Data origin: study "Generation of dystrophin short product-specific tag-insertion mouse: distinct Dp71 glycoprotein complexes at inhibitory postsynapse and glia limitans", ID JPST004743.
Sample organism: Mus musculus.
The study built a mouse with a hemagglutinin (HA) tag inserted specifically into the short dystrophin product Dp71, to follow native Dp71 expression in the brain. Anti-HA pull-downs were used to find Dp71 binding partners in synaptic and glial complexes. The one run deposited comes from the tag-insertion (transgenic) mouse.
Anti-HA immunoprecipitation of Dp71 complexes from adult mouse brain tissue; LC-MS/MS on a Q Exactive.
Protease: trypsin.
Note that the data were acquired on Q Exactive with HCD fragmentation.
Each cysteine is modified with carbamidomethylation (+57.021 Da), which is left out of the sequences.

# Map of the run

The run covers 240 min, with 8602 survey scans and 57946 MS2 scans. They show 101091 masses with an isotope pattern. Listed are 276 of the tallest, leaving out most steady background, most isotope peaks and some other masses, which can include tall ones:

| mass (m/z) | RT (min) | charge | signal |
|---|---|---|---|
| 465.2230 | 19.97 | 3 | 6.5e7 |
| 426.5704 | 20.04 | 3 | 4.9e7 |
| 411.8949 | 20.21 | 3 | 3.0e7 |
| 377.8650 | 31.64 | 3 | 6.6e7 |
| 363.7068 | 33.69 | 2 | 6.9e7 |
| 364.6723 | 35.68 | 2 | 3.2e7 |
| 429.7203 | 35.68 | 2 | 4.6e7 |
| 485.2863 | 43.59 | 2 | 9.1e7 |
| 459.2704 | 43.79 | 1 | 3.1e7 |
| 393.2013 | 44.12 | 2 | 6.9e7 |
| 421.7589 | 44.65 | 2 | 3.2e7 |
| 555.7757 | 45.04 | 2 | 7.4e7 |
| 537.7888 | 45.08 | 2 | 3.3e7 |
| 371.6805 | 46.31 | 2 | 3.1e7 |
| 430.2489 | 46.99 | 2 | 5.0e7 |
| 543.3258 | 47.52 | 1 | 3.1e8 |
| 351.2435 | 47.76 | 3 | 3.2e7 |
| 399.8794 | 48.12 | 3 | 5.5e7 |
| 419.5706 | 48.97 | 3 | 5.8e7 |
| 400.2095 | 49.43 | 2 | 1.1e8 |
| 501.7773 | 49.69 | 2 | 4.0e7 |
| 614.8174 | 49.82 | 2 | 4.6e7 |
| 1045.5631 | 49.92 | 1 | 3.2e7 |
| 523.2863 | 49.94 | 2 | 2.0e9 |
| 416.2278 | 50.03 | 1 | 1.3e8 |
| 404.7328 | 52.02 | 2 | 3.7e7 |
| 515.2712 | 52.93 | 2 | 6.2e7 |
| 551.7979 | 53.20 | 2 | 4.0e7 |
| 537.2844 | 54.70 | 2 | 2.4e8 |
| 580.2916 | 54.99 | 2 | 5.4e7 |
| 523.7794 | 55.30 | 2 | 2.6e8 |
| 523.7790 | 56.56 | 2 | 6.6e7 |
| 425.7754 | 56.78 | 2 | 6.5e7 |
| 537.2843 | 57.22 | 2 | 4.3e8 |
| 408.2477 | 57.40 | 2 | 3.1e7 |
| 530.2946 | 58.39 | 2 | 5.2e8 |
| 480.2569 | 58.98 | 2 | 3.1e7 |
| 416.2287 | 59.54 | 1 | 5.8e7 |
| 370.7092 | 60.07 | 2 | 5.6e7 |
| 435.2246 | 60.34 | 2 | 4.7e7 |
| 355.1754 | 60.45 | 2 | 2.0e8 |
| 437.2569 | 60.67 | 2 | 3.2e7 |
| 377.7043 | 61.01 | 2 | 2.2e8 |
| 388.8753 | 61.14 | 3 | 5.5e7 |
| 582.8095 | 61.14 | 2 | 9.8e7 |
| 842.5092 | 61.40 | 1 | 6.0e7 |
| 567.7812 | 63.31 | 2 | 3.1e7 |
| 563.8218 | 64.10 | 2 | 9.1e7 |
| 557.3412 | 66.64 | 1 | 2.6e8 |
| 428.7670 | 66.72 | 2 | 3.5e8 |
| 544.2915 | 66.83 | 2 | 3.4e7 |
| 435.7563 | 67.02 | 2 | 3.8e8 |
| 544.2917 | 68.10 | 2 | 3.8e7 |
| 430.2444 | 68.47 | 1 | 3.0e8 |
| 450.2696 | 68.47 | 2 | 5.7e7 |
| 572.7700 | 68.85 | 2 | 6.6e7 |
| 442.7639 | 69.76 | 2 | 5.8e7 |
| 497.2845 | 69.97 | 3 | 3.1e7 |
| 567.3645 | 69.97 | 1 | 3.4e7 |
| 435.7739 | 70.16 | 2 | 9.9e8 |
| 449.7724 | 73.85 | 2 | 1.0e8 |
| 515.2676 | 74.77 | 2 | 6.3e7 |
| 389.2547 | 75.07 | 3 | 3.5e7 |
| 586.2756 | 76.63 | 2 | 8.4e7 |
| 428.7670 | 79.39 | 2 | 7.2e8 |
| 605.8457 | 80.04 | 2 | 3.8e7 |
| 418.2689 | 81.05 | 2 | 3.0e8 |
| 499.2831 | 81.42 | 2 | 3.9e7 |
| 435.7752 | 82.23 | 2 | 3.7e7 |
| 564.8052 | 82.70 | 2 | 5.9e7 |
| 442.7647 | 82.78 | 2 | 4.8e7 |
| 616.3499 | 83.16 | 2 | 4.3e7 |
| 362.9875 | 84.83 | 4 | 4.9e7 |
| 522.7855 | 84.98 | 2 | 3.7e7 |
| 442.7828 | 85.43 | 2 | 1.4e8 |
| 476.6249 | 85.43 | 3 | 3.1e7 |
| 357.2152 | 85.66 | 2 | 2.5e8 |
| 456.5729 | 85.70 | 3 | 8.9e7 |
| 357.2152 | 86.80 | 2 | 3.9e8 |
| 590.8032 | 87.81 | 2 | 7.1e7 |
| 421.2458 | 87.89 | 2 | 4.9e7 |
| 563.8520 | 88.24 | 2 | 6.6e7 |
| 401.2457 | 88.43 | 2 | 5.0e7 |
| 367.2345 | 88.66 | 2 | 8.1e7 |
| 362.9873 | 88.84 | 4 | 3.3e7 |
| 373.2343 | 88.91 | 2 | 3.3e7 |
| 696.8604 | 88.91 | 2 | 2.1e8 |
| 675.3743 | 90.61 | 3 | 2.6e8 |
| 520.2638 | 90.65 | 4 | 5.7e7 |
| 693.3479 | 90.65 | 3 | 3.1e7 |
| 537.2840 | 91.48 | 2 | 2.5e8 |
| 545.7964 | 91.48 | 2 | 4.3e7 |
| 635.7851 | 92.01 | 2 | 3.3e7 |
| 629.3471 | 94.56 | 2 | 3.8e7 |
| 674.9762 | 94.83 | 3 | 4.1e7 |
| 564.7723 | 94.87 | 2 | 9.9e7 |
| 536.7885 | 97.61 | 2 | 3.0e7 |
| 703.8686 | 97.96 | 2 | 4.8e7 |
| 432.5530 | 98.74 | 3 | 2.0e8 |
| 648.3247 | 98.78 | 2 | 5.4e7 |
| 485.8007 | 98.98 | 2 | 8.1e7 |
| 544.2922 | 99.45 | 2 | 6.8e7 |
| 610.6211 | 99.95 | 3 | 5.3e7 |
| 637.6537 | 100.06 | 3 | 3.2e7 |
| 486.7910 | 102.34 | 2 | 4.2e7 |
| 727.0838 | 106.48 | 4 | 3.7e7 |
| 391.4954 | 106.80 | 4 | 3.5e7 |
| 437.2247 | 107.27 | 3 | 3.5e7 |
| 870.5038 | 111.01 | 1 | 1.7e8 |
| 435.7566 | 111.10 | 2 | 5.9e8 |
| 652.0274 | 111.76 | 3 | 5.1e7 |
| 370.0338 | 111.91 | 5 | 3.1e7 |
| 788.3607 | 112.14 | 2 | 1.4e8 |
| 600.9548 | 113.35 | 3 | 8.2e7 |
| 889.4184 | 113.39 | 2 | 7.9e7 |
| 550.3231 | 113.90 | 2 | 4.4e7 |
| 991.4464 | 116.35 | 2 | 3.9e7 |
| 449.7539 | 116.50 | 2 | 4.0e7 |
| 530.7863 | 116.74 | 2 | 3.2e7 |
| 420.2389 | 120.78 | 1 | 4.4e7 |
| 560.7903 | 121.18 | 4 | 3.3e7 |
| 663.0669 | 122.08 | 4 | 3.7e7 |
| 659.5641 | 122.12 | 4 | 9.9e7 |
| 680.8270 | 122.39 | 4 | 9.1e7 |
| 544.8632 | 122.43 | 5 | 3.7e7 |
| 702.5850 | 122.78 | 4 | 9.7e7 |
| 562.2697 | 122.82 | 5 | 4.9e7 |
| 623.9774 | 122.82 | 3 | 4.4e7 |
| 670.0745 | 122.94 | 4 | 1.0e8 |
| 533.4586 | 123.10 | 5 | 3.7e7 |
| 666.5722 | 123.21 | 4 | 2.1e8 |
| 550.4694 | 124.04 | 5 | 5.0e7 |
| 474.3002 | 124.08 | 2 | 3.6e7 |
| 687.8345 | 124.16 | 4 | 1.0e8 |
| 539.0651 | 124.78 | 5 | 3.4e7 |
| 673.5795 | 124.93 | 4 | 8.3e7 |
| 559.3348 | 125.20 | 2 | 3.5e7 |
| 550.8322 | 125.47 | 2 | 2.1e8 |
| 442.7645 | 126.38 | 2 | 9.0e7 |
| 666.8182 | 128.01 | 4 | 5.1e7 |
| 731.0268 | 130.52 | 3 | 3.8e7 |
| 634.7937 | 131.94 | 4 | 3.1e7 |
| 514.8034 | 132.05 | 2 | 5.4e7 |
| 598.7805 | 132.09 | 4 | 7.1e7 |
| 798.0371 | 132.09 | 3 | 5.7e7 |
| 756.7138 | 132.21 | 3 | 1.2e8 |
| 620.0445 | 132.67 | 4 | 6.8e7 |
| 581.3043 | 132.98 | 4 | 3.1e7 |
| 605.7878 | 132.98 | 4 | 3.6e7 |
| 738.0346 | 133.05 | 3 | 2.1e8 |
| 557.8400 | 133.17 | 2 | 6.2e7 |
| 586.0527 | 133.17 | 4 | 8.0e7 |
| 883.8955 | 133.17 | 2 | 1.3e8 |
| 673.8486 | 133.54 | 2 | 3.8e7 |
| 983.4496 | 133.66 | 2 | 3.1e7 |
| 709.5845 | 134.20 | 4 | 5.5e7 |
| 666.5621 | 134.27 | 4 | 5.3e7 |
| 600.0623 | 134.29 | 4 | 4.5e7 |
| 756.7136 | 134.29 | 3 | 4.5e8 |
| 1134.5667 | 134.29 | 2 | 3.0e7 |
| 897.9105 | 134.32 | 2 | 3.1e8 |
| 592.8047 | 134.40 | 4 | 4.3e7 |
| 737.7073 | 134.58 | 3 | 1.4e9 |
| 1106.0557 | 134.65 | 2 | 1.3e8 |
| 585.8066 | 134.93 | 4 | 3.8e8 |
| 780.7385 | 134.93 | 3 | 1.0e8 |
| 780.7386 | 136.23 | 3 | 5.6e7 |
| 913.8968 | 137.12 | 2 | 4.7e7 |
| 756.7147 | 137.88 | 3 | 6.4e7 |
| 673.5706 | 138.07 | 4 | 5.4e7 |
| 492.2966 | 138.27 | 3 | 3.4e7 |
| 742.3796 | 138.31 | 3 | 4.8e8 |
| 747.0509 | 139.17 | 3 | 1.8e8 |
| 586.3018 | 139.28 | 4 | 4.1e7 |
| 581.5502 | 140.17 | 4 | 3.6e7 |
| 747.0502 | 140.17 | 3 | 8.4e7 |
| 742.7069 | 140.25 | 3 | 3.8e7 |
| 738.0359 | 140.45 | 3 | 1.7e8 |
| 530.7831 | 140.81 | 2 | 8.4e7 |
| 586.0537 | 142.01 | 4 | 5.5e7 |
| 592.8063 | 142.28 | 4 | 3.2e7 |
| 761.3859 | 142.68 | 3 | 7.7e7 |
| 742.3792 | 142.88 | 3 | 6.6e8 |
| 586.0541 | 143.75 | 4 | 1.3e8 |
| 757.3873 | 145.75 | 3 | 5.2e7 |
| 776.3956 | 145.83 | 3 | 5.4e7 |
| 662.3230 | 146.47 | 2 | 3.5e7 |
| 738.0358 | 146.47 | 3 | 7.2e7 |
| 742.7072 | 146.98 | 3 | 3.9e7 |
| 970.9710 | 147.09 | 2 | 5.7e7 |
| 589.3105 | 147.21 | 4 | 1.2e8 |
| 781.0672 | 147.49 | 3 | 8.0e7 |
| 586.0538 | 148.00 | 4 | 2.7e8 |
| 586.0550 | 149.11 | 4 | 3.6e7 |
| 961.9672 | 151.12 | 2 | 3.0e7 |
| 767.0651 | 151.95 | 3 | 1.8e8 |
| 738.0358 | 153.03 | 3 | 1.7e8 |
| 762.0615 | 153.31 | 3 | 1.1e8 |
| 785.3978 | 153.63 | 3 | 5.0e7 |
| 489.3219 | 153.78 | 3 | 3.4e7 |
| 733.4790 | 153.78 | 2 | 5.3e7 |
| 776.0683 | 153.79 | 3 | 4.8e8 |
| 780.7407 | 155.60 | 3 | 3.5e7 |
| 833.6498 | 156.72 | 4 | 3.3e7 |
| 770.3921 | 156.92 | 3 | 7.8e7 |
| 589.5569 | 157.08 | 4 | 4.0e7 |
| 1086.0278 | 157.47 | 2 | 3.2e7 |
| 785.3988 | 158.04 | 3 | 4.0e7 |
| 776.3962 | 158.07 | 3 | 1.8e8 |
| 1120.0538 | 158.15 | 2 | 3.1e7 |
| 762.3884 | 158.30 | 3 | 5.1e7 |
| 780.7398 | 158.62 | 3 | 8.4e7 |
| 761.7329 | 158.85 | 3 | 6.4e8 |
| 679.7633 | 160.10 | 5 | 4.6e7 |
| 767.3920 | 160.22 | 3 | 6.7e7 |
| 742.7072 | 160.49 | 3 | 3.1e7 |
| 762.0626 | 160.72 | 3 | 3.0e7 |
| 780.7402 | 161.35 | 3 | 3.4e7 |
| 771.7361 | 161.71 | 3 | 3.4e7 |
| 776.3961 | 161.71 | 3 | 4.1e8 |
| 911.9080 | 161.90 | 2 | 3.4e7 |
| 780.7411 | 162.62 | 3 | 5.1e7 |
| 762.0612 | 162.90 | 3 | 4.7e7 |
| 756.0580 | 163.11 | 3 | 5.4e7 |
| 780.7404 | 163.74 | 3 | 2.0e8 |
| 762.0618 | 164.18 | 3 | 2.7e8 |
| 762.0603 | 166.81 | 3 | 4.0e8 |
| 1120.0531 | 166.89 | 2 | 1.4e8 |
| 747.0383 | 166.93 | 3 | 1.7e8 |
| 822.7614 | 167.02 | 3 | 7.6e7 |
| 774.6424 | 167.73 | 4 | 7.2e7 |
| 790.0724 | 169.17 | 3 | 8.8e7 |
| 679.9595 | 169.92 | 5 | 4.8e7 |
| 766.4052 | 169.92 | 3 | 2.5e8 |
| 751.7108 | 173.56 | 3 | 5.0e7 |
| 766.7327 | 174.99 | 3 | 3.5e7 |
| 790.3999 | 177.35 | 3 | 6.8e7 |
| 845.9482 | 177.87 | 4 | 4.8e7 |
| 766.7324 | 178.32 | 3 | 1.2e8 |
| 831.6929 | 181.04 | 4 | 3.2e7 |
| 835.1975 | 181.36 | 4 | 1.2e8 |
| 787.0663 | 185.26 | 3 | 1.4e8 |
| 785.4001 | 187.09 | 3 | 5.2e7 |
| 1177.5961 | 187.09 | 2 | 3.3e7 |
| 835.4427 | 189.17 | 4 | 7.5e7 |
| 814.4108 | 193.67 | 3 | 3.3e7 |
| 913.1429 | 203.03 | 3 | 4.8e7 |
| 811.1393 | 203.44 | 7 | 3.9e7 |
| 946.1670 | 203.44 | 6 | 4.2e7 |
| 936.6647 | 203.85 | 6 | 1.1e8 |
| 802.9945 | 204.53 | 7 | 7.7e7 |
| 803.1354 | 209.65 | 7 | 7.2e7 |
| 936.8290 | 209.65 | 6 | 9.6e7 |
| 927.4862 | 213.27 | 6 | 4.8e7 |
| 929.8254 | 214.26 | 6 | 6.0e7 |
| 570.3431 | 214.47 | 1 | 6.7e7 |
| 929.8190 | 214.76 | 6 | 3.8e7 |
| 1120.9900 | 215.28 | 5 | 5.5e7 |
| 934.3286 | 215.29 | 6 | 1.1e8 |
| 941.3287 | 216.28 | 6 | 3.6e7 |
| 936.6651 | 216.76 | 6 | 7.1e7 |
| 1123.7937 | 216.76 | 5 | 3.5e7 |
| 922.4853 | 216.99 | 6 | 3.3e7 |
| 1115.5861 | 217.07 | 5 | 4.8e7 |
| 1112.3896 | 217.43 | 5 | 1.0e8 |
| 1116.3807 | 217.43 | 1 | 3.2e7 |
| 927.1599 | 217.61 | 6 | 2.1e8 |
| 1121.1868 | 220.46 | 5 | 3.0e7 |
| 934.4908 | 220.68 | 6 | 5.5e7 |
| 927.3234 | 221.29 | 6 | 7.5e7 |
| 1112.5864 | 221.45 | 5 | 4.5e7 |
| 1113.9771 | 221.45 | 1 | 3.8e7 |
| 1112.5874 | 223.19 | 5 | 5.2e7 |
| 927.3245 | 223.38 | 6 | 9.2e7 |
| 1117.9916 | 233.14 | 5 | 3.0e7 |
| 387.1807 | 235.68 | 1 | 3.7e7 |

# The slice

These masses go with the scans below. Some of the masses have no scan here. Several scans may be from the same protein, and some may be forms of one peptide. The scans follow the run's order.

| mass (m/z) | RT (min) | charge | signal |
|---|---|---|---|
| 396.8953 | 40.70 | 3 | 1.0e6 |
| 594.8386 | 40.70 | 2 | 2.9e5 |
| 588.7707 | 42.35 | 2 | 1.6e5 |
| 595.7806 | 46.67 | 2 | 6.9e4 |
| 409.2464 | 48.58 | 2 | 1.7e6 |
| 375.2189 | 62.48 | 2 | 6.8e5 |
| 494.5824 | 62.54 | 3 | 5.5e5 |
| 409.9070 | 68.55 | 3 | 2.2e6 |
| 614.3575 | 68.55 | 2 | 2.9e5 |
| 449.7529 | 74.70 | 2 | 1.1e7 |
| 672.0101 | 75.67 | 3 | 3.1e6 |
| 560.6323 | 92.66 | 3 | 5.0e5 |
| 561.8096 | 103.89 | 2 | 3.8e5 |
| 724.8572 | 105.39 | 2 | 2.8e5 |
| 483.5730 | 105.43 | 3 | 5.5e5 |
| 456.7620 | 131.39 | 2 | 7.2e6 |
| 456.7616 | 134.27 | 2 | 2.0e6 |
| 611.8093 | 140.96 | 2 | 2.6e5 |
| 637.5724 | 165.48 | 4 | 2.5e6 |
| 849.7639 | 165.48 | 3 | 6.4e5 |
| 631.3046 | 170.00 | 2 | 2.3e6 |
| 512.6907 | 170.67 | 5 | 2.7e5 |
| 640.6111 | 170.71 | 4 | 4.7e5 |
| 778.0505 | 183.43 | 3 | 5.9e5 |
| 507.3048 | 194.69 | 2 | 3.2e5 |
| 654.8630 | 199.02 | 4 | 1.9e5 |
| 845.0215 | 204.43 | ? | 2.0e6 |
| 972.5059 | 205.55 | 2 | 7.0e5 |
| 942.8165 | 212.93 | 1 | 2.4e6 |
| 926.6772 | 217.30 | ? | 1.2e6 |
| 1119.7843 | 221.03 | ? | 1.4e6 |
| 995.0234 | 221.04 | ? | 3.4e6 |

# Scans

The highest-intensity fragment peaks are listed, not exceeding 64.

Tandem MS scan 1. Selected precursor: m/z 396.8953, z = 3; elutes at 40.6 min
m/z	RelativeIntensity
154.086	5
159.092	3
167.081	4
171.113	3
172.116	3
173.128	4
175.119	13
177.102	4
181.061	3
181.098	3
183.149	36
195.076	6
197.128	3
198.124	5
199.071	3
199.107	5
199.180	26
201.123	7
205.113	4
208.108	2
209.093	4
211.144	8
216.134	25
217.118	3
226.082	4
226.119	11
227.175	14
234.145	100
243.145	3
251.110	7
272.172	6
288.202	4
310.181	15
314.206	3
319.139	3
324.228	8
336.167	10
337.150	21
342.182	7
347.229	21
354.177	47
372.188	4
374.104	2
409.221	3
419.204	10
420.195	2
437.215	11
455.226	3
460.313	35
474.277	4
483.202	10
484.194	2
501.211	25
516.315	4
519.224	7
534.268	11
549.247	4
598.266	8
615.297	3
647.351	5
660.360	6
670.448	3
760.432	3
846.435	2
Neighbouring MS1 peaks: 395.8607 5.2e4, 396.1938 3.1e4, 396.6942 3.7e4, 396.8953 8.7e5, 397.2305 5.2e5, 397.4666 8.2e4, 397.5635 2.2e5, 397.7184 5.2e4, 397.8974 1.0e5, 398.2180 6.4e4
Matched peaks:
- 234.15: y2+
- 347.23: y3+
- 460.31: y4+
- 670.45: y6+
- 372.19: b3+
- 519.22: b4+
- 216.13: y2-H2O+
- 217.12: y2-NH3+
- 226.08: b2-H2O+
- 354.18: b3-H2O+
- 455.23: b4-CH4SO+
- 501.21: b4-H2O+
- 251.11: b4-H2O++
- 598.27: b5-H2O+
- 173.13: int. IS-CO
- 183.15: int. PI-CO
- 199.18: int. IL-CO
- 201.12: int. IS
- 211.14: int. PI
- 227.18: int. IL
- 243.15: int. NK
- 314.21: int. LIS
- 324.23: int. PIL
Match: ENKM[+15.9949]PILISK, probability 99%

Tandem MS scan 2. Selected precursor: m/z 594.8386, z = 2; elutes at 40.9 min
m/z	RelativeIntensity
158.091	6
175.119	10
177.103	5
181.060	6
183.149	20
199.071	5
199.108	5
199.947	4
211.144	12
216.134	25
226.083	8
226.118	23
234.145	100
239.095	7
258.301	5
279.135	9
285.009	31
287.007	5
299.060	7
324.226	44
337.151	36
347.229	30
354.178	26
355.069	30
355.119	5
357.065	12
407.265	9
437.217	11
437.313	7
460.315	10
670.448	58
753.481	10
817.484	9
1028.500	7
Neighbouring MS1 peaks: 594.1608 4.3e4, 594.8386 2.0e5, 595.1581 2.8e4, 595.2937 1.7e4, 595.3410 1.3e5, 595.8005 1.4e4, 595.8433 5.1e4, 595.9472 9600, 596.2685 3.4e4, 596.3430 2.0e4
Same neutral mass as scan 1, in a different charge state and at about the same time. The peaks in common include that scan's y2+, y3+, y4+ and y6+.
Matched peaks:
- 234.15: y2+
- 347.23: y3+
- 460.32: y4+
- 670.45: y6+
- 817.48: y7+
- 216.13: y2-H2O+
- 753.48: y7-CH4SO+
- 226.08: b2-H2O+
- 354.18: b3-H2O+
- 183.15: int. PI-CO
- 211.14: int. PI
- 324.23: int. PIL
- 437.31: int. PILI
Match: ENKM[+15.9949]PILISK, probability 99%

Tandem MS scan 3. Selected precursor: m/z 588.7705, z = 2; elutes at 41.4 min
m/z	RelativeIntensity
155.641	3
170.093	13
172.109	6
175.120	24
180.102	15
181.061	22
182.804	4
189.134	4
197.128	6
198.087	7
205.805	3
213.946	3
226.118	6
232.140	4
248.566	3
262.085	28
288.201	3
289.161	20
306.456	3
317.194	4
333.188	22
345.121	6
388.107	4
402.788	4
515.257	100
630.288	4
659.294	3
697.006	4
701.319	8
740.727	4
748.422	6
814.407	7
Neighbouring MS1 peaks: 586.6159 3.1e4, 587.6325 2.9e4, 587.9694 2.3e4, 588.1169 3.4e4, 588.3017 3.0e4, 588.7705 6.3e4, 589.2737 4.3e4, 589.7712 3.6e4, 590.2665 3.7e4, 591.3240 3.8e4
Matched peaks:
- 175.12: y1+
- 289.16: y2+
- 515.26: y4+
- 630.29: y5+
- 701.32: y6+
- 814.41: y7+
- 262.09: b2+
- 198.09: b2-CH4SO+
- 345.12: b3-H2O+
Match: NM[+15.9949]TLADPENR, probability 99%

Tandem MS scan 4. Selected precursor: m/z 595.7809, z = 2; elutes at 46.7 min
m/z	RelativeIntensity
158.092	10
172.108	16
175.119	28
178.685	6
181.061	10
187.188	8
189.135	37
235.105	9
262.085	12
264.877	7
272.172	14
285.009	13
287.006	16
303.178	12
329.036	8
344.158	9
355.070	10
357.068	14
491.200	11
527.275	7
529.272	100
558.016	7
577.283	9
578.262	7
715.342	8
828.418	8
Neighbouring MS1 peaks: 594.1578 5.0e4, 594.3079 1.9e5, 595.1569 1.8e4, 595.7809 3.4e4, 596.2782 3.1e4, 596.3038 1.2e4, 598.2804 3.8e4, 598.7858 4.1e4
Against scan 3, the neutral mass is about 14.02 Da heavier. Recurring here: that scan's b2+ and y1+. Moved by the same mass: that scan's y4+ to 529.27, y6+ to 715.34, y7+ to 828.42.
Matched peaks:
- 175.12: y1+
- 529.27: y4+
- 715.34: y6+
- 828.42: y7+
- 262.09: b2+
- 158.09: y1-NH3+
Match: NM[+15.9949]TLADPE[+14.0157]NR, probability 60% / NM[+15.9949]TLADPENR[+14.0157], probability 25%
Localization is not certain.

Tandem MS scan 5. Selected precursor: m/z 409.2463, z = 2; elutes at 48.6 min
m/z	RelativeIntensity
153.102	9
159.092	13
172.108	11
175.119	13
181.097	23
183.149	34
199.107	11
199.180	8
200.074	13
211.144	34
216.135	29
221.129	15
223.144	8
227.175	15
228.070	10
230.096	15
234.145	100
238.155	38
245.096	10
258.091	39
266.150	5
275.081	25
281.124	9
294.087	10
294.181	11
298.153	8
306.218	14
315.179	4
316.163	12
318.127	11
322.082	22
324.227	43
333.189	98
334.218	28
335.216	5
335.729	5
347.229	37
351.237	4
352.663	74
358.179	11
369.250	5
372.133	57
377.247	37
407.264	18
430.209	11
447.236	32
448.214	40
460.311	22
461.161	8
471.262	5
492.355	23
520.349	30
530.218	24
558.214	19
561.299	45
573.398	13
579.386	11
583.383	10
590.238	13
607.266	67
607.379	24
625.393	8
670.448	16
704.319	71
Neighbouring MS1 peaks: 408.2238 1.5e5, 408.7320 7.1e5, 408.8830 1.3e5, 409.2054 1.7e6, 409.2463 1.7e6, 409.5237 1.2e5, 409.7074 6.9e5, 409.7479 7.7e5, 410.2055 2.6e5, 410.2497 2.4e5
Relative to scan 2, the neutral mass is about 371.18 Da lighter. Shared peaks include that scan's y2+, y3+, y4+ and y6+.
Matched peaks:
- 234.15: y2+
- 347.23: y3+
- 460.31: y4+
- 573.40: y5+
- 670.45: y6+
- 335.73: y6++
- 245.10: b2+
- 358.18: b3+
- 471.26: b4+
- 216.14: y2-H2O+
- 181.10: b2-CH4SO+
- 294.18: b3-CH4SO+
- 407.26: b4-CH4SO+
- 520.35: b5-CH4SO+
- 607.38: b6-CH4SO+
- 377.25: prec-CH4SO++
Match: M[+15.9949]PILISK, probability 99%

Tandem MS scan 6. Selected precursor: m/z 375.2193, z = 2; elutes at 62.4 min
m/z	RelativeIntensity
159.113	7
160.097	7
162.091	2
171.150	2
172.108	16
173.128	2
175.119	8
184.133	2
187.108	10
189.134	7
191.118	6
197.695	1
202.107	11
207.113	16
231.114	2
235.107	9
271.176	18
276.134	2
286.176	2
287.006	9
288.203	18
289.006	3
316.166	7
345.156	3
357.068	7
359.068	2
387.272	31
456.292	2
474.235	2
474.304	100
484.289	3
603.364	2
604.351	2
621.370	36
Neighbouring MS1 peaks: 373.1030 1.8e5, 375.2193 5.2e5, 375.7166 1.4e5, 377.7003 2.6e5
Matched peaks:
- 189.13: y1+
- 288.20: y2+
- 387.27: y3+
- 474.30: y4+
- 621.37: y5+
- 276.13: b3+
- 172.11: y1-NH3+
- 271.18: y2-NH3+
- 456.29: y4-H2O+
- 603.36: y5-H2O+
- 604.35: y5-NH3+
- 345.16: b4-H2O+
- 159.11: int. SV-CO
- 187.11: int. SV
- 207.11: int. FS-CO
- 235.11: int. FS
- 286.18: int. SVV
Match: GAFSVVR[+14.0157], probability 90%

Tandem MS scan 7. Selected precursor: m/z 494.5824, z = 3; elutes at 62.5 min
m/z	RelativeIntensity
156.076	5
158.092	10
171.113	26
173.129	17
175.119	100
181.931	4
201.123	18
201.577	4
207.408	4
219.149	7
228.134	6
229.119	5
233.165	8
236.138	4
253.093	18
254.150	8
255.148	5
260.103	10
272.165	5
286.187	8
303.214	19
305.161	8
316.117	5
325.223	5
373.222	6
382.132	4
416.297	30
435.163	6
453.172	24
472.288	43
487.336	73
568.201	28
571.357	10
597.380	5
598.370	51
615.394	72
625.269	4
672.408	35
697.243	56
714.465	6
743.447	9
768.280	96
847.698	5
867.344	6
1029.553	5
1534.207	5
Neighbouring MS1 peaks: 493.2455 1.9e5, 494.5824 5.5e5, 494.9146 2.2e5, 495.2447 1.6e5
Matched peaks:
- 175.12: y1+
- 303.21: y2+
- 416.30: y3+
- 487.34: y4+
- 615.39: y5+
- 714.47: y6+
- 316.12: b3+
- 453.17: b4+
- 568.20: b5+
- 697.24: b6+
- 768.28: b7+
- 867.34: b8+
- 158.09: y1-NH3+
- 286.19: y2-NH3+
- 598.37: y5-NH3+
- 435.16: b4-H2O+
- 171.11: int. AV
- 228.13: int. VQ
- 253.09: int. HD
Match: [+27.9949]-DATHDEAVQALKR, probability 85%

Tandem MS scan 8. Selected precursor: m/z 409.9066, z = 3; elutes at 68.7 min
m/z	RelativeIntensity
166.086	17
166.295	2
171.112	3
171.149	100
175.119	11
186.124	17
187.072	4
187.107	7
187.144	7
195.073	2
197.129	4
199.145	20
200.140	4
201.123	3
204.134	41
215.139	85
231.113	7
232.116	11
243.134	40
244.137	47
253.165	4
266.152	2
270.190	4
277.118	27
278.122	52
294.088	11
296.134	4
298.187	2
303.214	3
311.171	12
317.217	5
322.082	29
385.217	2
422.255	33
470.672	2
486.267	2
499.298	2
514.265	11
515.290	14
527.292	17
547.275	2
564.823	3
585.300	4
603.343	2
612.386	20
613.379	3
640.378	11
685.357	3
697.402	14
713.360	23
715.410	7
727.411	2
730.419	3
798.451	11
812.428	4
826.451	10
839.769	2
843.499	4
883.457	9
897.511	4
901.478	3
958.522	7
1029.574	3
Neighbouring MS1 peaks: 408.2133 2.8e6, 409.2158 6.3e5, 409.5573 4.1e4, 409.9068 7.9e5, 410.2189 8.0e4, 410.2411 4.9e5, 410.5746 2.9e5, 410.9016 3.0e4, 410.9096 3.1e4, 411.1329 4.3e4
Matched peaks:
- 204.13: y2+
- 317.22: y3+
- 730.42: y6+
- 843.50: y7+
- 422.26: y7++
- 958.52: y8+
- 1029.57: y9+
- 515.29: y9++
- 564.82: y10++
- 199.15: b2+
- 186.12: y2-H2O+
- 187.11: y2-NH3+
- 171.15: a2+
- 385.22: int. DIR
- 514.27: int. DIRE
- 527.29: int. IREQ
Match: VVADIREQLGK, probability 99%

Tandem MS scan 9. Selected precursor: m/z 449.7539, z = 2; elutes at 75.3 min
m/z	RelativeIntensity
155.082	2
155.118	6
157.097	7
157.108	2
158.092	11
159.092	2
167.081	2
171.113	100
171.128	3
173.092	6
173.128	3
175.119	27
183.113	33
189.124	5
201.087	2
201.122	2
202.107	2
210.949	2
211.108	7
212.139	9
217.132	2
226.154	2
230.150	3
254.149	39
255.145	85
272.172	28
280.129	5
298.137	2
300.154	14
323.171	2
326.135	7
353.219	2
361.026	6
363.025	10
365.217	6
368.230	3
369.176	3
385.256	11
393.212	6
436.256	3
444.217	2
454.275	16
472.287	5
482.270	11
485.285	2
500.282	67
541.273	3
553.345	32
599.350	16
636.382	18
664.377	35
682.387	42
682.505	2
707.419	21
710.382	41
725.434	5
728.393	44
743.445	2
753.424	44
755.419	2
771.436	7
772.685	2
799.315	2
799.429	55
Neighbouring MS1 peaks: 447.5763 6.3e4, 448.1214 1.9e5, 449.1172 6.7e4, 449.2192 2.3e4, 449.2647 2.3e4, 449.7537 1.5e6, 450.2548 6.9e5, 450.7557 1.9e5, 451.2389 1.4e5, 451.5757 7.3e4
Matched peaks:
- 175.12: y1+
- 272.17: y2+
- 385.26: y3+
- 500.28: y4+
- 599.35: y5+
- 728.39: y6+
- 171.11: b2+
- 300.15: b3+
- 157.11: y1-H2O+
- 158.09: y1-NH3+
- 255.15: y2-NH3+
- 368.23: y3-NH3+
- 482.27: y4-H2O+
- 710.38: y6-H2O+
Match: GLEVDLPR, probability 50% / GLEDVLPR, probability 25%
The order of two neighbouring residues is in doubt.

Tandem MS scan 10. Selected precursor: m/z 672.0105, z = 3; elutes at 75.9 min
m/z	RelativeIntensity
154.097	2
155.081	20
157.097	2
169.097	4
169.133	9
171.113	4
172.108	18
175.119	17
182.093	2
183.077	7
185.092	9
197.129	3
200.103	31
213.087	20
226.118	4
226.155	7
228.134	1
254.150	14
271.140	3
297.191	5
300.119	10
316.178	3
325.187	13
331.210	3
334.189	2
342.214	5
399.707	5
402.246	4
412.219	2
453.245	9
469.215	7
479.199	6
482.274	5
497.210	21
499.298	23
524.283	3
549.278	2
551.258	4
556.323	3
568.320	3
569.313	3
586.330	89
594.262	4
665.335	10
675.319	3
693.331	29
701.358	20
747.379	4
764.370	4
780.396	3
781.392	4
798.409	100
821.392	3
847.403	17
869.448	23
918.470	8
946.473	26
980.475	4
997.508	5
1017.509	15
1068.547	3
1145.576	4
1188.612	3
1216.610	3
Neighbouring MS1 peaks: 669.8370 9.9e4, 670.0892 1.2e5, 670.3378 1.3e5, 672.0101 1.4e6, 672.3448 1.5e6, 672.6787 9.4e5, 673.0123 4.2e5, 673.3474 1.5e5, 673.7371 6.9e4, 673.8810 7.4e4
Matched peaks:
- 175.12: y1+
- 331.21: y3+
- 402.25: y4+
- 499.30: y5+
- 586.33: y6+
- 701.36: y7+
- 798.41: y8+
- 399.71: y8++
- 869.45: y9+
- 997.51: y10+
- 1068.55: y11+
- 497.21: b6+
- 594.26: b7+
- 693.33: b8+
- 847.40: b10+
- 946.47: b11+
- 1017.51: b12+
- 1145.58: b13+
- 1216.61: b14+
- 482.27: y5-NH3+
- 568.32: y6-H2O+
- 780.40: y8-H2O+
- 980.48: y10-NH3+
- 479.20: b6-H2O+
- 675.32: b8-H2O+
- 469.22: a6+
- 665.34: a8+
- 1188.61: a14+
- 155.08: int. PG
- 157.10: int. GV
- 169.10: int. AP
- 169.13: int. PV-CO
- 171.11: int. VA
- 172.11: int. AQ-CO
- 185.09: int. SP
- 197.13: int. PV
- 200.10: int. AQ
- 213.09: int. PD
- 226.12: int. PAG
- 228.13: int. GVA
- 254.15: int. VPG
- 271.14: int. AQA
- 300.12: int. PDS
- 325.19: int. PGVA
- 334.19: int. HPV
- 453.25: int. PGVAQ
- 524.28: int. PGVAQA
Match: GSGTGHPVPGVAQAPDSPAGVR, probability 99%

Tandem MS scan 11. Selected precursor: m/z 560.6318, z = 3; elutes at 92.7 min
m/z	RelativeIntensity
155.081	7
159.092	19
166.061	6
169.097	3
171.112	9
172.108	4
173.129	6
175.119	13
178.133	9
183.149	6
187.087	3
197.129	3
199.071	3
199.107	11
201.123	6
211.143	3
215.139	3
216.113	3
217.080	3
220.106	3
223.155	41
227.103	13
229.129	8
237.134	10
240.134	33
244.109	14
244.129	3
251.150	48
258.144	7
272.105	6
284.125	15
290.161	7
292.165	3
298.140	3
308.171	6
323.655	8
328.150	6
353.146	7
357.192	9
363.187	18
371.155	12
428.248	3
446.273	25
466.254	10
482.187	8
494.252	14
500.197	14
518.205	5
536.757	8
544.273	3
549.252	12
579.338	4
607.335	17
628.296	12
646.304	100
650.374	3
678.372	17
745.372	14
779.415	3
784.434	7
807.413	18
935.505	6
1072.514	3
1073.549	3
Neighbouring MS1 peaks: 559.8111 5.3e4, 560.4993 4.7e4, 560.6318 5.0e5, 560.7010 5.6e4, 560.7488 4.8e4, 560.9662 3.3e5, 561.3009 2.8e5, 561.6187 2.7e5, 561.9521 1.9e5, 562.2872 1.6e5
Matched peaks:
- 363.19: y3+
- 549.25: y5+
- 646.30: y6+
- 323.66: y6++
- 745.37: y7+
- 1073.55: y10+
- 251.15: b2+
- 308.17: b3+
- 494.25: b4+
- 607.34: b5+
- 678.37: b6+
- 807.41: b7+
- 935.51: b8+
- 258.14: y2-H2O+
- 628.30: y6-H2O+
- 290.16: b3-H2O+
- 223.16: a2+
- 466.25: a4+
- 579.34: a5+
- 650.37: a6+
- 779.42: a7+
- 155.08: int. PG
- 171.11: int. LG
- 197.13: int. VP
- 199.07: int. ES-H2O
- 216.11: int. GW-CO
- 217.08: int. ES
- 244.11: int. GW
- 284.13: int. PGE
- 357.19: int. LGW
- 371.16: int. PGES
- 428.25: int. AEKV
- 500.20: int. PGESE
- 159.09: immonium W
Match: HLGWLAEKVPGESEK, probability 99%

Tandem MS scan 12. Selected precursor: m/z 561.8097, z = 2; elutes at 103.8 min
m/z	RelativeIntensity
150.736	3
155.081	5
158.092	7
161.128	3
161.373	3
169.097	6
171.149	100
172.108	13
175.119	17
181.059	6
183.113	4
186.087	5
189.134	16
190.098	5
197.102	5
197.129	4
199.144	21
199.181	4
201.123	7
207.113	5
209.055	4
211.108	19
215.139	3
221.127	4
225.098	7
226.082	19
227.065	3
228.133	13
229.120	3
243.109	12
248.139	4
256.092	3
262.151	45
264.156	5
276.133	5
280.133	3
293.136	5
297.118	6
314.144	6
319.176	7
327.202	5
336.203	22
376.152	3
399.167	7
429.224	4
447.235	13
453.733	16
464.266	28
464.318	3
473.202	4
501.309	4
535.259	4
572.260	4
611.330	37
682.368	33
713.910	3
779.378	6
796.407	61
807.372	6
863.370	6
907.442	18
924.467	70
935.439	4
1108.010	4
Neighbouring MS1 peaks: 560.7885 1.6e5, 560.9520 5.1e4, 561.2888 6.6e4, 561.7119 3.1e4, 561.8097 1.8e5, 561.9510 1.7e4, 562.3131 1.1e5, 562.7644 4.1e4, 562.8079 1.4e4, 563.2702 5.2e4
Matched peaks:
- 189.13: y1+
- 336.20: y2+
- 464.27: y3+
- 611.33: y4+
- 682.37: y5+
- 796.41: y6+
- 924.47: y7+
- 199.14: b2+
- 327.20: b3+
- 172.11: y1-NH3+
- 319.18: y2-NH3+
- 447.24: y3-NH3+
- 779.38: y6-NH3+
- 907.44: y7-NH3+
- 171.15: a2+
- 158.09: int. NA-CO
- 186.09: int. NA
- 228.13: int. VQ
- 243.11: int. QN
- 248.14: int. FQ-CO
- 276.13: int. FQ
- 314.14: int. QNA
Match: VVQNAFQFR[+14.0157], probability 85%

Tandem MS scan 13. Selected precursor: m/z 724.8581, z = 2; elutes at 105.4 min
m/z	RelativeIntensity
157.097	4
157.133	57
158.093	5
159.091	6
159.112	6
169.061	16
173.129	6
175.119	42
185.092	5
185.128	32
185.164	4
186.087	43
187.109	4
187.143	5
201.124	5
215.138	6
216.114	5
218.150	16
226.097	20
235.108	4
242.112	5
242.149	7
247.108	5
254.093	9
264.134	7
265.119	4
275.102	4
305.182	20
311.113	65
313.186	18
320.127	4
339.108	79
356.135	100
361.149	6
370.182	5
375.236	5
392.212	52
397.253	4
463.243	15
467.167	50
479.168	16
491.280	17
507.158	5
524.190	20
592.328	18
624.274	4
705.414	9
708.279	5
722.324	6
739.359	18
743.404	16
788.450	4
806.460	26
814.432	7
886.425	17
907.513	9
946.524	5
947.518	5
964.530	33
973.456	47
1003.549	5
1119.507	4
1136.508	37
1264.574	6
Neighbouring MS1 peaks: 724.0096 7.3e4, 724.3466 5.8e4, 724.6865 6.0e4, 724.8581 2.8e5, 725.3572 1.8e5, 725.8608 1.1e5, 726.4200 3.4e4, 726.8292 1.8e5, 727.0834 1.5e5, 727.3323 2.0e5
Matched peaks:
- 175.12: y1+
- 463.24: y3+
- 739.36: y5+
- 370.18: y5++
- 886.43: y6+
- 973.46: y7+
- 1136.51: y8+
- 1264.57: y9+
- 185.13: b2+
- 313.19: b3+
- 158.09: y1-NH3+
- 722.32: y5-NH3+
- 624.27: y9-NH3++
- 157.13: a2+
Match: ALQYSFFECKR, probability 99%

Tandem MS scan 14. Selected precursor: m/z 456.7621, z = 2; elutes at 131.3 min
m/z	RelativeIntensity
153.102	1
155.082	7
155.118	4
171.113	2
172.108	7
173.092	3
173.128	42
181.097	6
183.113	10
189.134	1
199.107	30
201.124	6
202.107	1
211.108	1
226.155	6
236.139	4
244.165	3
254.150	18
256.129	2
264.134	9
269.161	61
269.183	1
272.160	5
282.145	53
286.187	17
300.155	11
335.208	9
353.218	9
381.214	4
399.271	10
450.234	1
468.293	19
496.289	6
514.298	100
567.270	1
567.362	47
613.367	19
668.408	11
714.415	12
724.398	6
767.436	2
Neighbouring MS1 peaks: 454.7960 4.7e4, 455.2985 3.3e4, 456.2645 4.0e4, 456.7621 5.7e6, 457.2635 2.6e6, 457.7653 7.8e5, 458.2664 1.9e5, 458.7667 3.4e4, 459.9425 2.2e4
Matched peaks:
- 189.13: y1+
- 286.19: y2+
- 399.27: y3+
- 514.30: y4+
- 613.37: y5+
- 171.11: b2+
- 300.16: b3+
- 172.11: y1-NH3+
- 269.16: y2-NH3+
- 496.29: y4-H2O+
- 153.10: b2-H2O+
- 282.15: b3-H2O+
- 381.21: b4-H2O+
- 272.16: a3+
Match: GLEVDLPR[+14.0157], probability 55% / GLEDVLPR[+14.0157], probability 20%
The order of two neighbouring residues is in doubt.

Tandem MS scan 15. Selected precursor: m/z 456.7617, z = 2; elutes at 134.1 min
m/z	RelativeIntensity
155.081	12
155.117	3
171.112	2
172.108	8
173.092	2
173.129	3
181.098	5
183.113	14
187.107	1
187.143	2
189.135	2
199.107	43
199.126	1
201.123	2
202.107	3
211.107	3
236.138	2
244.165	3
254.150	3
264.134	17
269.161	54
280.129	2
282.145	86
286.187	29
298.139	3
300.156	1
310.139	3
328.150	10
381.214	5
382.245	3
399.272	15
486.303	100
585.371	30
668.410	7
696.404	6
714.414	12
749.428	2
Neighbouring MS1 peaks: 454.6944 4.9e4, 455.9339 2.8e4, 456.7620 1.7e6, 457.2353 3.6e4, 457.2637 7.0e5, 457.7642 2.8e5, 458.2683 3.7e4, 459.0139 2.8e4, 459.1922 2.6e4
Matched peaks:
- 189.14: y1+
- 286.19: y2+
- 399.27: y3+
- 171.11: b2+
- 300.16: b3+
- 172.11: y1-NH3+
- 269.16: y2-NH3+
- 382.25: y3-NH3+
- 282.15: b3-H2O+
Match: GLEDVLPR[+14.0157], probability 90%

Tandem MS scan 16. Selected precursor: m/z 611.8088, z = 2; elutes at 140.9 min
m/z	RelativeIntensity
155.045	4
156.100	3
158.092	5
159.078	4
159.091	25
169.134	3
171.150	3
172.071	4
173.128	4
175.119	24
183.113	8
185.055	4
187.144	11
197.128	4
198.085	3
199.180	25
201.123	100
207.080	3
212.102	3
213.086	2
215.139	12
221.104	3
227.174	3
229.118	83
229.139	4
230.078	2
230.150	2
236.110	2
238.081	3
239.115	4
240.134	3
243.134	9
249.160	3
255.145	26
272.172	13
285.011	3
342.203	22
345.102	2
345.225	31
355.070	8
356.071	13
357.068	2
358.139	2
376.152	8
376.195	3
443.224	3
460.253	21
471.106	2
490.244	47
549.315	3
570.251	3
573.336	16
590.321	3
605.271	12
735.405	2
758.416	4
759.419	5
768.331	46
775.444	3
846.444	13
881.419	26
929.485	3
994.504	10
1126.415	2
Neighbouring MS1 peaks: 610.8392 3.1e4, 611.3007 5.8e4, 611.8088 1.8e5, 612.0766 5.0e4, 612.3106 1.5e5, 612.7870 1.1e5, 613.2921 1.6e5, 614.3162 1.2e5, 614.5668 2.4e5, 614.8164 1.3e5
Matched peaks:
- 175.12: y1+
- 272.17: y2+
- 490.24: y4+
- 605.27: y5+
- 768.33: y6+
- 881.42: y7+
- 994.50: y8+
- 229.12: b2+
- 342.20: b3+
- 158.09: y1-NH3+
- 255.15: y2-NH3+
- 201.12: a2+
- 199.18: int. LL-CO
- 227.17: int. LL
Match: DLLIYDSMPR, probability 99%

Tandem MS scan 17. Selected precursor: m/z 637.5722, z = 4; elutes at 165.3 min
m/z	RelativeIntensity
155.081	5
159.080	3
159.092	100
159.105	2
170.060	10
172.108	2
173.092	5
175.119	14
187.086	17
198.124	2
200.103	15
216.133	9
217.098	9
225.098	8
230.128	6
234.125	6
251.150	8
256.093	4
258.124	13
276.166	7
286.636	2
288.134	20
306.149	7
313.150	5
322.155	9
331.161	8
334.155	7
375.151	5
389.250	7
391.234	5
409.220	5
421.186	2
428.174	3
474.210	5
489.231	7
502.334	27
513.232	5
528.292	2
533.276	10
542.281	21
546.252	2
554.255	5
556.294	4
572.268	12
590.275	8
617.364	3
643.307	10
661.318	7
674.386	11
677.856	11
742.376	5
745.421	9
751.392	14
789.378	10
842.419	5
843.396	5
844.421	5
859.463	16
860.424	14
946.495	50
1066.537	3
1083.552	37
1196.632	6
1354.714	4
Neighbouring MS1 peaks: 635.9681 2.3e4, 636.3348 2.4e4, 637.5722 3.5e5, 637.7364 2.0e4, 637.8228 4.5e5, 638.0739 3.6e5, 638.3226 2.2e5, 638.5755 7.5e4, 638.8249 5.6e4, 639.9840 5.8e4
Matched peaks:
- 175.12: y1+
- 276.17: y2+
- 389.25: y3+
- 502.33: y4+
- 617.36: y5+
- 674.39: y6+
- 745.42: y7+
- 859.46: y8+
- 946.50: y9+
- 1083.55: y10+
- 542.28: y10++
- 1196.63: y11+
- 1354.71: y13+
- 677.86: y13++
- 751.39: y14++
- 844.42: y15++
- 216.13: b2+
- 331.16: b3+
- 489.23: b5+
- 590.28: b6+
- 661.32: b7+
- 789.38: b8+
- 1066.54: y10-NH3+
- 533.28: y10-H2O++
- 742.38: y14-H2O++
- 198.12: b2-H2O+
- 313.15: b3-H2O+
- 572.27: b6-H2O+
- 286.64: b6-H2O++
- 643.31: b7-H2O+
- 322.16: b7-H2O++
- 843.40: b9-NH3+
- 155.08: int. AT-H2O
- 172.11: int. AQ-CO
- 173.09: int. AT
- 200.10: int. AQ
- 225.10: int. HS
- 230.13: int. AW-CO
- 251.15: int. IH
- 258.12: int. AW
- 334.16: int. WF
- 375.15: int. DSAT
- 409.22: int. SAIH
- 421.19: int. WFS
- 159.09: immonium W
Match: SKDSATAQAWFSAIHSNAGDLLTR, probability 99%

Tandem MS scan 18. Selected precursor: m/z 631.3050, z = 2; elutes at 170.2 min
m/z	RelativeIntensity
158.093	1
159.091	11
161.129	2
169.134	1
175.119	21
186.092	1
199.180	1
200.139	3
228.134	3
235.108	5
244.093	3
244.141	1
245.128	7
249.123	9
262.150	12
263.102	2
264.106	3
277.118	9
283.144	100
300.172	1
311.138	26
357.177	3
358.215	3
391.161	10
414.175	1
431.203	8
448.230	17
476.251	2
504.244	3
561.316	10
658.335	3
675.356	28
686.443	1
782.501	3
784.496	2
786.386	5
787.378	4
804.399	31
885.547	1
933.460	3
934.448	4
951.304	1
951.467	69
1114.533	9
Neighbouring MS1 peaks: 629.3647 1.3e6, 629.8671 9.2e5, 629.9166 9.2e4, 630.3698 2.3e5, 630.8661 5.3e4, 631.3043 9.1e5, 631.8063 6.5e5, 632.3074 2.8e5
Matched peaks:
- 175.12: y1+
- 262.15: y2+
- 448.23: y3+
- 561.32: y4+
- 675.36: y5+
- 804.40: y6+
- 951.47: y7+
- 1114.53: y8+
- 311.14: b2+
- 158.09: y1-NH3+
- 244.14: y2-H2O+
- 431.20: y3-NH3+
- 658.34: y5-NH3+
- 786.39: y6-H2O+
- 787.38: y6-NH3+
- 933.46: y7-H2O+
- 934.45: y7-NH3+
- 283.14: a2+
- 200.14: int. NL-CO
- 228.13: int. NL
- 244.09: int. EN
- 249.12: int. FE-CO
- 277.12: int. FE
- 300.17: int. LW
- 357.18: int. ENL
- 391.16: int. FEN
- 504.24: int. FENL
- 159.09: immonium W
Match: FYFENLWSR, probability 99%

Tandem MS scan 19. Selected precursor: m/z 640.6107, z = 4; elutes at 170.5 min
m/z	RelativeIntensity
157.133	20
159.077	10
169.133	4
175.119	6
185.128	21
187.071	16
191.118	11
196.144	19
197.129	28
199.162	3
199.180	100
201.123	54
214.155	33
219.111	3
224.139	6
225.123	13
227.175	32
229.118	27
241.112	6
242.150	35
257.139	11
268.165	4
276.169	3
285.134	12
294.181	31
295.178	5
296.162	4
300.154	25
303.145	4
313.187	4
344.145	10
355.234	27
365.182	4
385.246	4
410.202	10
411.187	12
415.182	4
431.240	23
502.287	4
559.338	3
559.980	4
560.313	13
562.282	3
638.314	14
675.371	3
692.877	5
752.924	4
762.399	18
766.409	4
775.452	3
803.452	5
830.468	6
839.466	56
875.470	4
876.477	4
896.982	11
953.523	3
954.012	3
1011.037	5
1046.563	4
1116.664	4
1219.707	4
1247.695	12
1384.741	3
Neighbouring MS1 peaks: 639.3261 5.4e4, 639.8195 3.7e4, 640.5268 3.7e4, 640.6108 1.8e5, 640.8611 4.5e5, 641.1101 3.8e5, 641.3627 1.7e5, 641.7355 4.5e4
Matched peaks:
- 294.18: y2+
- 431.24: y3+
- 562.28: y4+
- 675.37: y5+
- 762.40: y6+
- 839.47: y14++
- 559.98: y14+++
- 896.98: y15++
- 953.52: y16++
- 1011.04: y17++
- 1046.56: y18++
- 227.18: b2+
- 355.23: b3+
- 276.17: y2-H2O+
- 830.47: y14-H2O++
- 199.18: a2+
- 300.15: int. LAD
- 313.19: int. QLA
- 344.15: int. DID
- 415.18: int. ADID
Match: LLQLADIDPTLRPTHLSLMHFK, probability 99%

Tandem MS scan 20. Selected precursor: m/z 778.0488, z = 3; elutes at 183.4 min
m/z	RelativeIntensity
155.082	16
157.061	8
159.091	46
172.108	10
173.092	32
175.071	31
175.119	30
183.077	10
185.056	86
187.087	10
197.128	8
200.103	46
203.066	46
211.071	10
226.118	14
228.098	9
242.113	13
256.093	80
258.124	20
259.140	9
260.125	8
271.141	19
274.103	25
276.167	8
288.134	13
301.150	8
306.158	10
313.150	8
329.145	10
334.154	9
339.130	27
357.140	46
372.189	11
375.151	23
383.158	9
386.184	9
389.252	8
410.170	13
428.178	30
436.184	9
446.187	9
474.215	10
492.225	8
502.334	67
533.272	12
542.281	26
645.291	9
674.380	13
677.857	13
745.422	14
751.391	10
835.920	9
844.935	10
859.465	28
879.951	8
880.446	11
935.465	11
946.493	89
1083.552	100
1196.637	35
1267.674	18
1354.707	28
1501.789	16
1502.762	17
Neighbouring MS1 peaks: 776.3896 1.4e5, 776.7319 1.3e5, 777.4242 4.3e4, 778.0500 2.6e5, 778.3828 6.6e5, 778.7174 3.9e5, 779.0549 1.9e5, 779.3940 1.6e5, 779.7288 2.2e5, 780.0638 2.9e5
Against scan 17, this peptide measures about 215.14 Da lighter. The peaks in common include that scan's y8+, y9+, y10+, y10++, y11+, y13+, y13++ and y14++. Shifted by that mass: scan 17's b5+ to 274.10 (b3+ here), b7+ to 446.19 (b5+ here).
Matched peaks:
- 175.12: y1+
- 276.17: y2+
- 389.25: y3+
- 502.33: y4+
- 674.38: y6+
- 745.42: y7+
- 859.47: y8+
- 946.49: y9+
- 1083.55: y10+
- 542.28: y10++
- 1196.64: y11+
- 1267.67: y12+
- 1354.71: y13+
- 677.86: y13++
- 751.39: y14++
- 879.95: y16++
- 203.07: b2+
- 274.10: b3+
- 375.15: b4+
- 446.19: b5+
- 259.14: y2-NH3+
- 533.27: y10-H2O++
- 835.92: y15-NH3++
- 935.47: y17-NH3++
- 185.06: b2-H2O+
- 256.09: b3-H2O+
- 357.14: b4-H2O+
- 428.18: b5-H2O+
- 175.07: a2+
- 155.08: int. AT-H2O
- 172.11: int. AQ-CO
- 173.09: int. AT
- 200.10: int. AQ
- 242.11: int. SAT-H2O
- 258.12: int. AW
- 260.13: int. SAT
- 271.14: int. AQA
- 301.15: int. TAQ
- 306.16: int. WF-CO
- 334.15: int. WF
- 372.19: int. ATAQ
- 386.18: int. QAW
- 492.23: int. AWFS
- 159.09: immonium W
- 880.45: y16++ M+1
Match: DSATAQAWFSAIHSNAGDLLTR, probability 99%

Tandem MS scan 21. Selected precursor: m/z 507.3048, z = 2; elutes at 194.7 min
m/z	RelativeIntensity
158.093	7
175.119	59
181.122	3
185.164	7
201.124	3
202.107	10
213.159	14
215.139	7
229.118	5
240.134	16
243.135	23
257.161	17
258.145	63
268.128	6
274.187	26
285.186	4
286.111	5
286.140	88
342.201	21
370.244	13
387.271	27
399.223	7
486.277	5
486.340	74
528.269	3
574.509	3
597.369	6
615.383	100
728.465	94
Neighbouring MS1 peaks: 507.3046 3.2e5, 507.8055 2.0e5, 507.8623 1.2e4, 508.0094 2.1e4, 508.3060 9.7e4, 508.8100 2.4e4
Matched peaks:
- 175.12: y1+
- 274.19: y2+
- 387.27: y3+
- 486.34: y4+
- 615.38: y5+
- 728.47: y6+
- 286.14: b3+
- 399.22: b4+
- 528.27: b5+
- 158.09: y1-NH3+
- 257.16: y2-NH3+
- 370.24: y3-NH3+
- 597.37: y5-H2O+
- 268.13: b3-H2O+
- 258.15: a3+
- 185.16: int. VL-CO
- 201.12: int. EV-CO
- 213.16: int. VL
- 215.14: int. LE-CO
- 229.12: int. EV
- 243.14: int. LE
- 342.20: int. LEV
Match: [+27.9949]-SGLLEVLVR, probability 75% / S[+27.9949]GLLEVLVR, probability 10%
Localization is not certain.

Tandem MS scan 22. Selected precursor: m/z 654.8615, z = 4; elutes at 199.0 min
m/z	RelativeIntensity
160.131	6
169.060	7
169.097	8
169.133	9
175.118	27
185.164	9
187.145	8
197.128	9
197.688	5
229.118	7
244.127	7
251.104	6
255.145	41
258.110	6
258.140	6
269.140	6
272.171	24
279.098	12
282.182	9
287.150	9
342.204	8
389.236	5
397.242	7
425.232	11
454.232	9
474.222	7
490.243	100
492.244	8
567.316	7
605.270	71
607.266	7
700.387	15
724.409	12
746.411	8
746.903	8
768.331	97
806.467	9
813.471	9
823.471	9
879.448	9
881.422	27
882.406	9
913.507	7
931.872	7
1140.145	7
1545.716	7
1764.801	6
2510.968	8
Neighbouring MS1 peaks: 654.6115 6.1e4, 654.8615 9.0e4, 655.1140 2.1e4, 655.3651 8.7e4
Matched peaks:
- 175.12: y1+
- 272.17: y2+
- 490.24: y4+
- 605.27: y5+
- 768.33: y6+
- 881.42: y7+
- 724.41: b6+
- 823.47: b7+
- 255.15: y2-NH3+
- 425.23: b3-H2O+
- 746.41: b13-NH3++
- 287.15: a2+
- 169.10: int. PA
- 229.12: int. DL
- 244.13: int. KD
- 251.10: int. YD-CO
- 279.10: int. YD
- 282.18: int. PAL
- 342.20: int. DLL
- 474.22: int. TEKD
Match: QWKPALVVLTEKDLLIYDSMPR with an M+1 precursor, probability 90%

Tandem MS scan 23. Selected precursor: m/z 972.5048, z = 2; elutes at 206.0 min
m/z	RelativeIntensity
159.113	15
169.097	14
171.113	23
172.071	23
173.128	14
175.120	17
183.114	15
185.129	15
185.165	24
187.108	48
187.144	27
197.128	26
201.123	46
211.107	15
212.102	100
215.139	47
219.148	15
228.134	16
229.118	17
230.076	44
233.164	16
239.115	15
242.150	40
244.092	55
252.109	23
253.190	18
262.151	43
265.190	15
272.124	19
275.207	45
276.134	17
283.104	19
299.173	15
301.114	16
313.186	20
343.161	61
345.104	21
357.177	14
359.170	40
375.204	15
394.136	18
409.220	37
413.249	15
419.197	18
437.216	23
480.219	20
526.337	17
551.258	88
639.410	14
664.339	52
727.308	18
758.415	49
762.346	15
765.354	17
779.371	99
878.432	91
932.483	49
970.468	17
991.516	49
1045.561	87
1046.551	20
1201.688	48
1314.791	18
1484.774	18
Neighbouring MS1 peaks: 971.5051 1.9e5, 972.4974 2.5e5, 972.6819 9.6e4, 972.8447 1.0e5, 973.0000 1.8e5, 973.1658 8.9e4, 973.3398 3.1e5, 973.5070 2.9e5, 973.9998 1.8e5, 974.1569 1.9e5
Matched peaks: none
Match: none found

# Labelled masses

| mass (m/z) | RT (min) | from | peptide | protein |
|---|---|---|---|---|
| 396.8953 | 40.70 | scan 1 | ENKM[+15.9949]PILISK | Sntb1 (or a close relative) |
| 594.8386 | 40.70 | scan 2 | ENKM[+15.9949]PILISK | Sntb1 (or a close relative) |
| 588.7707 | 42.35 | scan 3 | NM[+15.9949]TLADPENR | Sntb1 |
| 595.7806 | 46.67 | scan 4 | NM[+15.9949]TLADPE[+14.0157]NR (site uncertain) | Sntb1 |
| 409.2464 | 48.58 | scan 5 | M[+15.9949]PILISK | Sntb1 (or a close relative) |
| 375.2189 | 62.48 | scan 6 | GAFSVVR[+14.0157] | Camk2a (or a close relative) |
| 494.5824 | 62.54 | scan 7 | [+27.9949]-DATHDEAVQALKR | Sntb1 |
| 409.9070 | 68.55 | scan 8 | VVADIREQLGK | Sntb1 |
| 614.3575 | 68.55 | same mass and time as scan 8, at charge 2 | VVADIREQLGK | Sntb1 |
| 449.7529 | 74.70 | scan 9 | GLEVDLPR (only a guess) | - |
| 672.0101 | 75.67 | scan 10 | GSGTGHPVPGVAQAPDSPAGVR | Sntb1 |
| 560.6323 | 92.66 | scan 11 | HLGWLAEKVPGESEK | Sntb1 |
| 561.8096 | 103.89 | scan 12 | VVQNAFQFR[+14.0157] | Tfb1m |
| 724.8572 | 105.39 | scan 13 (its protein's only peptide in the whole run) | ALQYSFFECKR | Coa5 (rests on one peptide) |
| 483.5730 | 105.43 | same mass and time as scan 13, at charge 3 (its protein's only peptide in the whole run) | ALQYSFFECKR | Coa5 (rests on one peptide) |
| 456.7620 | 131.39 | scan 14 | GLEVDLPR[+14.0157] (uncertain) | - |
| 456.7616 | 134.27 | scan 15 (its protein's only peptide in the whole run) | GLEDVLPR[+14.0157] | Inpp5b (rests on one peptide) |
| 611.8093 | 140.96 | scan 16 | DLLIYDSMPR | Sntb1 |
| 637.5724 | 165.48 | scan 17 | SKDSATAQAWFSAIHSNAGDLLTR | Sntb1 |
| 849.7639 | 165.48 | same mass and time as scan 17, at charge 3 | SKDSATAQAWFSAIHSNAGDLLTR | Sntb1 |
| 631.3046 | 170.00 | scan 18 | FYFENLWSR | Camk2a |
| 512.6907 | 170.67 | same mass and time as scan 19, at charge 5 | LLQLADIDPTLRPTHLSLMHFK | Tfb1m |
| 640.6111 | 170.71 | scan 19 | LLQLADIDPTLRPTHLSLMHFK | Tfb1m |
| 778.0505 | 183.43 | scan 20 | DSATAQAWFSAIHSNAGDLLTR | Sntb1 |
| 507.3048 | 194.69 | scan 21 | [+27.9949]-SGLLEVLVR (site uncertain) | Sntb1 |
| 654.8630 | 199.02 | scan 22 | QWKPALVVLTEKDLLIYDSMPR with an M+1 precursor | Sntb1 |
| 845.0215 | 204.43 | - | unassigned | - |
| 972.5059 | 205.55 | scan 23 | unassigned | - |
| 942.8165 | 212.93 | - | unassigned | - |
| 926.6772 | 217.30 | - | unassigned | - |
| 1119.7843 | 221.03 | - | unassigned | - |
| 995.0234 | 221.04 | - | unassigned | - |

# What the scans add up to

- Scans 1, 2, 3, 4, 5, 7, 8, 10, 11, 16, 17, 20, 21 and 22: 12 peptides of Beta-1-syntrophin (Sntb1, Q99L88). These scans cover residues 22-30, 70-91, 131-140, 169-181, 253-262, 279-313 and 324-360 of its 537 residues. 2 of the peptides could also come from a close relative.
- Scans 6 and 18: 2 peptides of Calcium/calmodulin-dependent protein kinase type II subunit alpha (Camk2a, P11798). These scans cover residues 22-28 and 397-405 of its 478 residues. 1 of the peptides could also come from a close relative.
- Scans 12 and 19: 2 peptides of Dimethyladenosine transferase 1, mitochondrial (Tfb1m, Q8JZM0). These scans cover residues 248-256 and 280-301 of its 345 residues.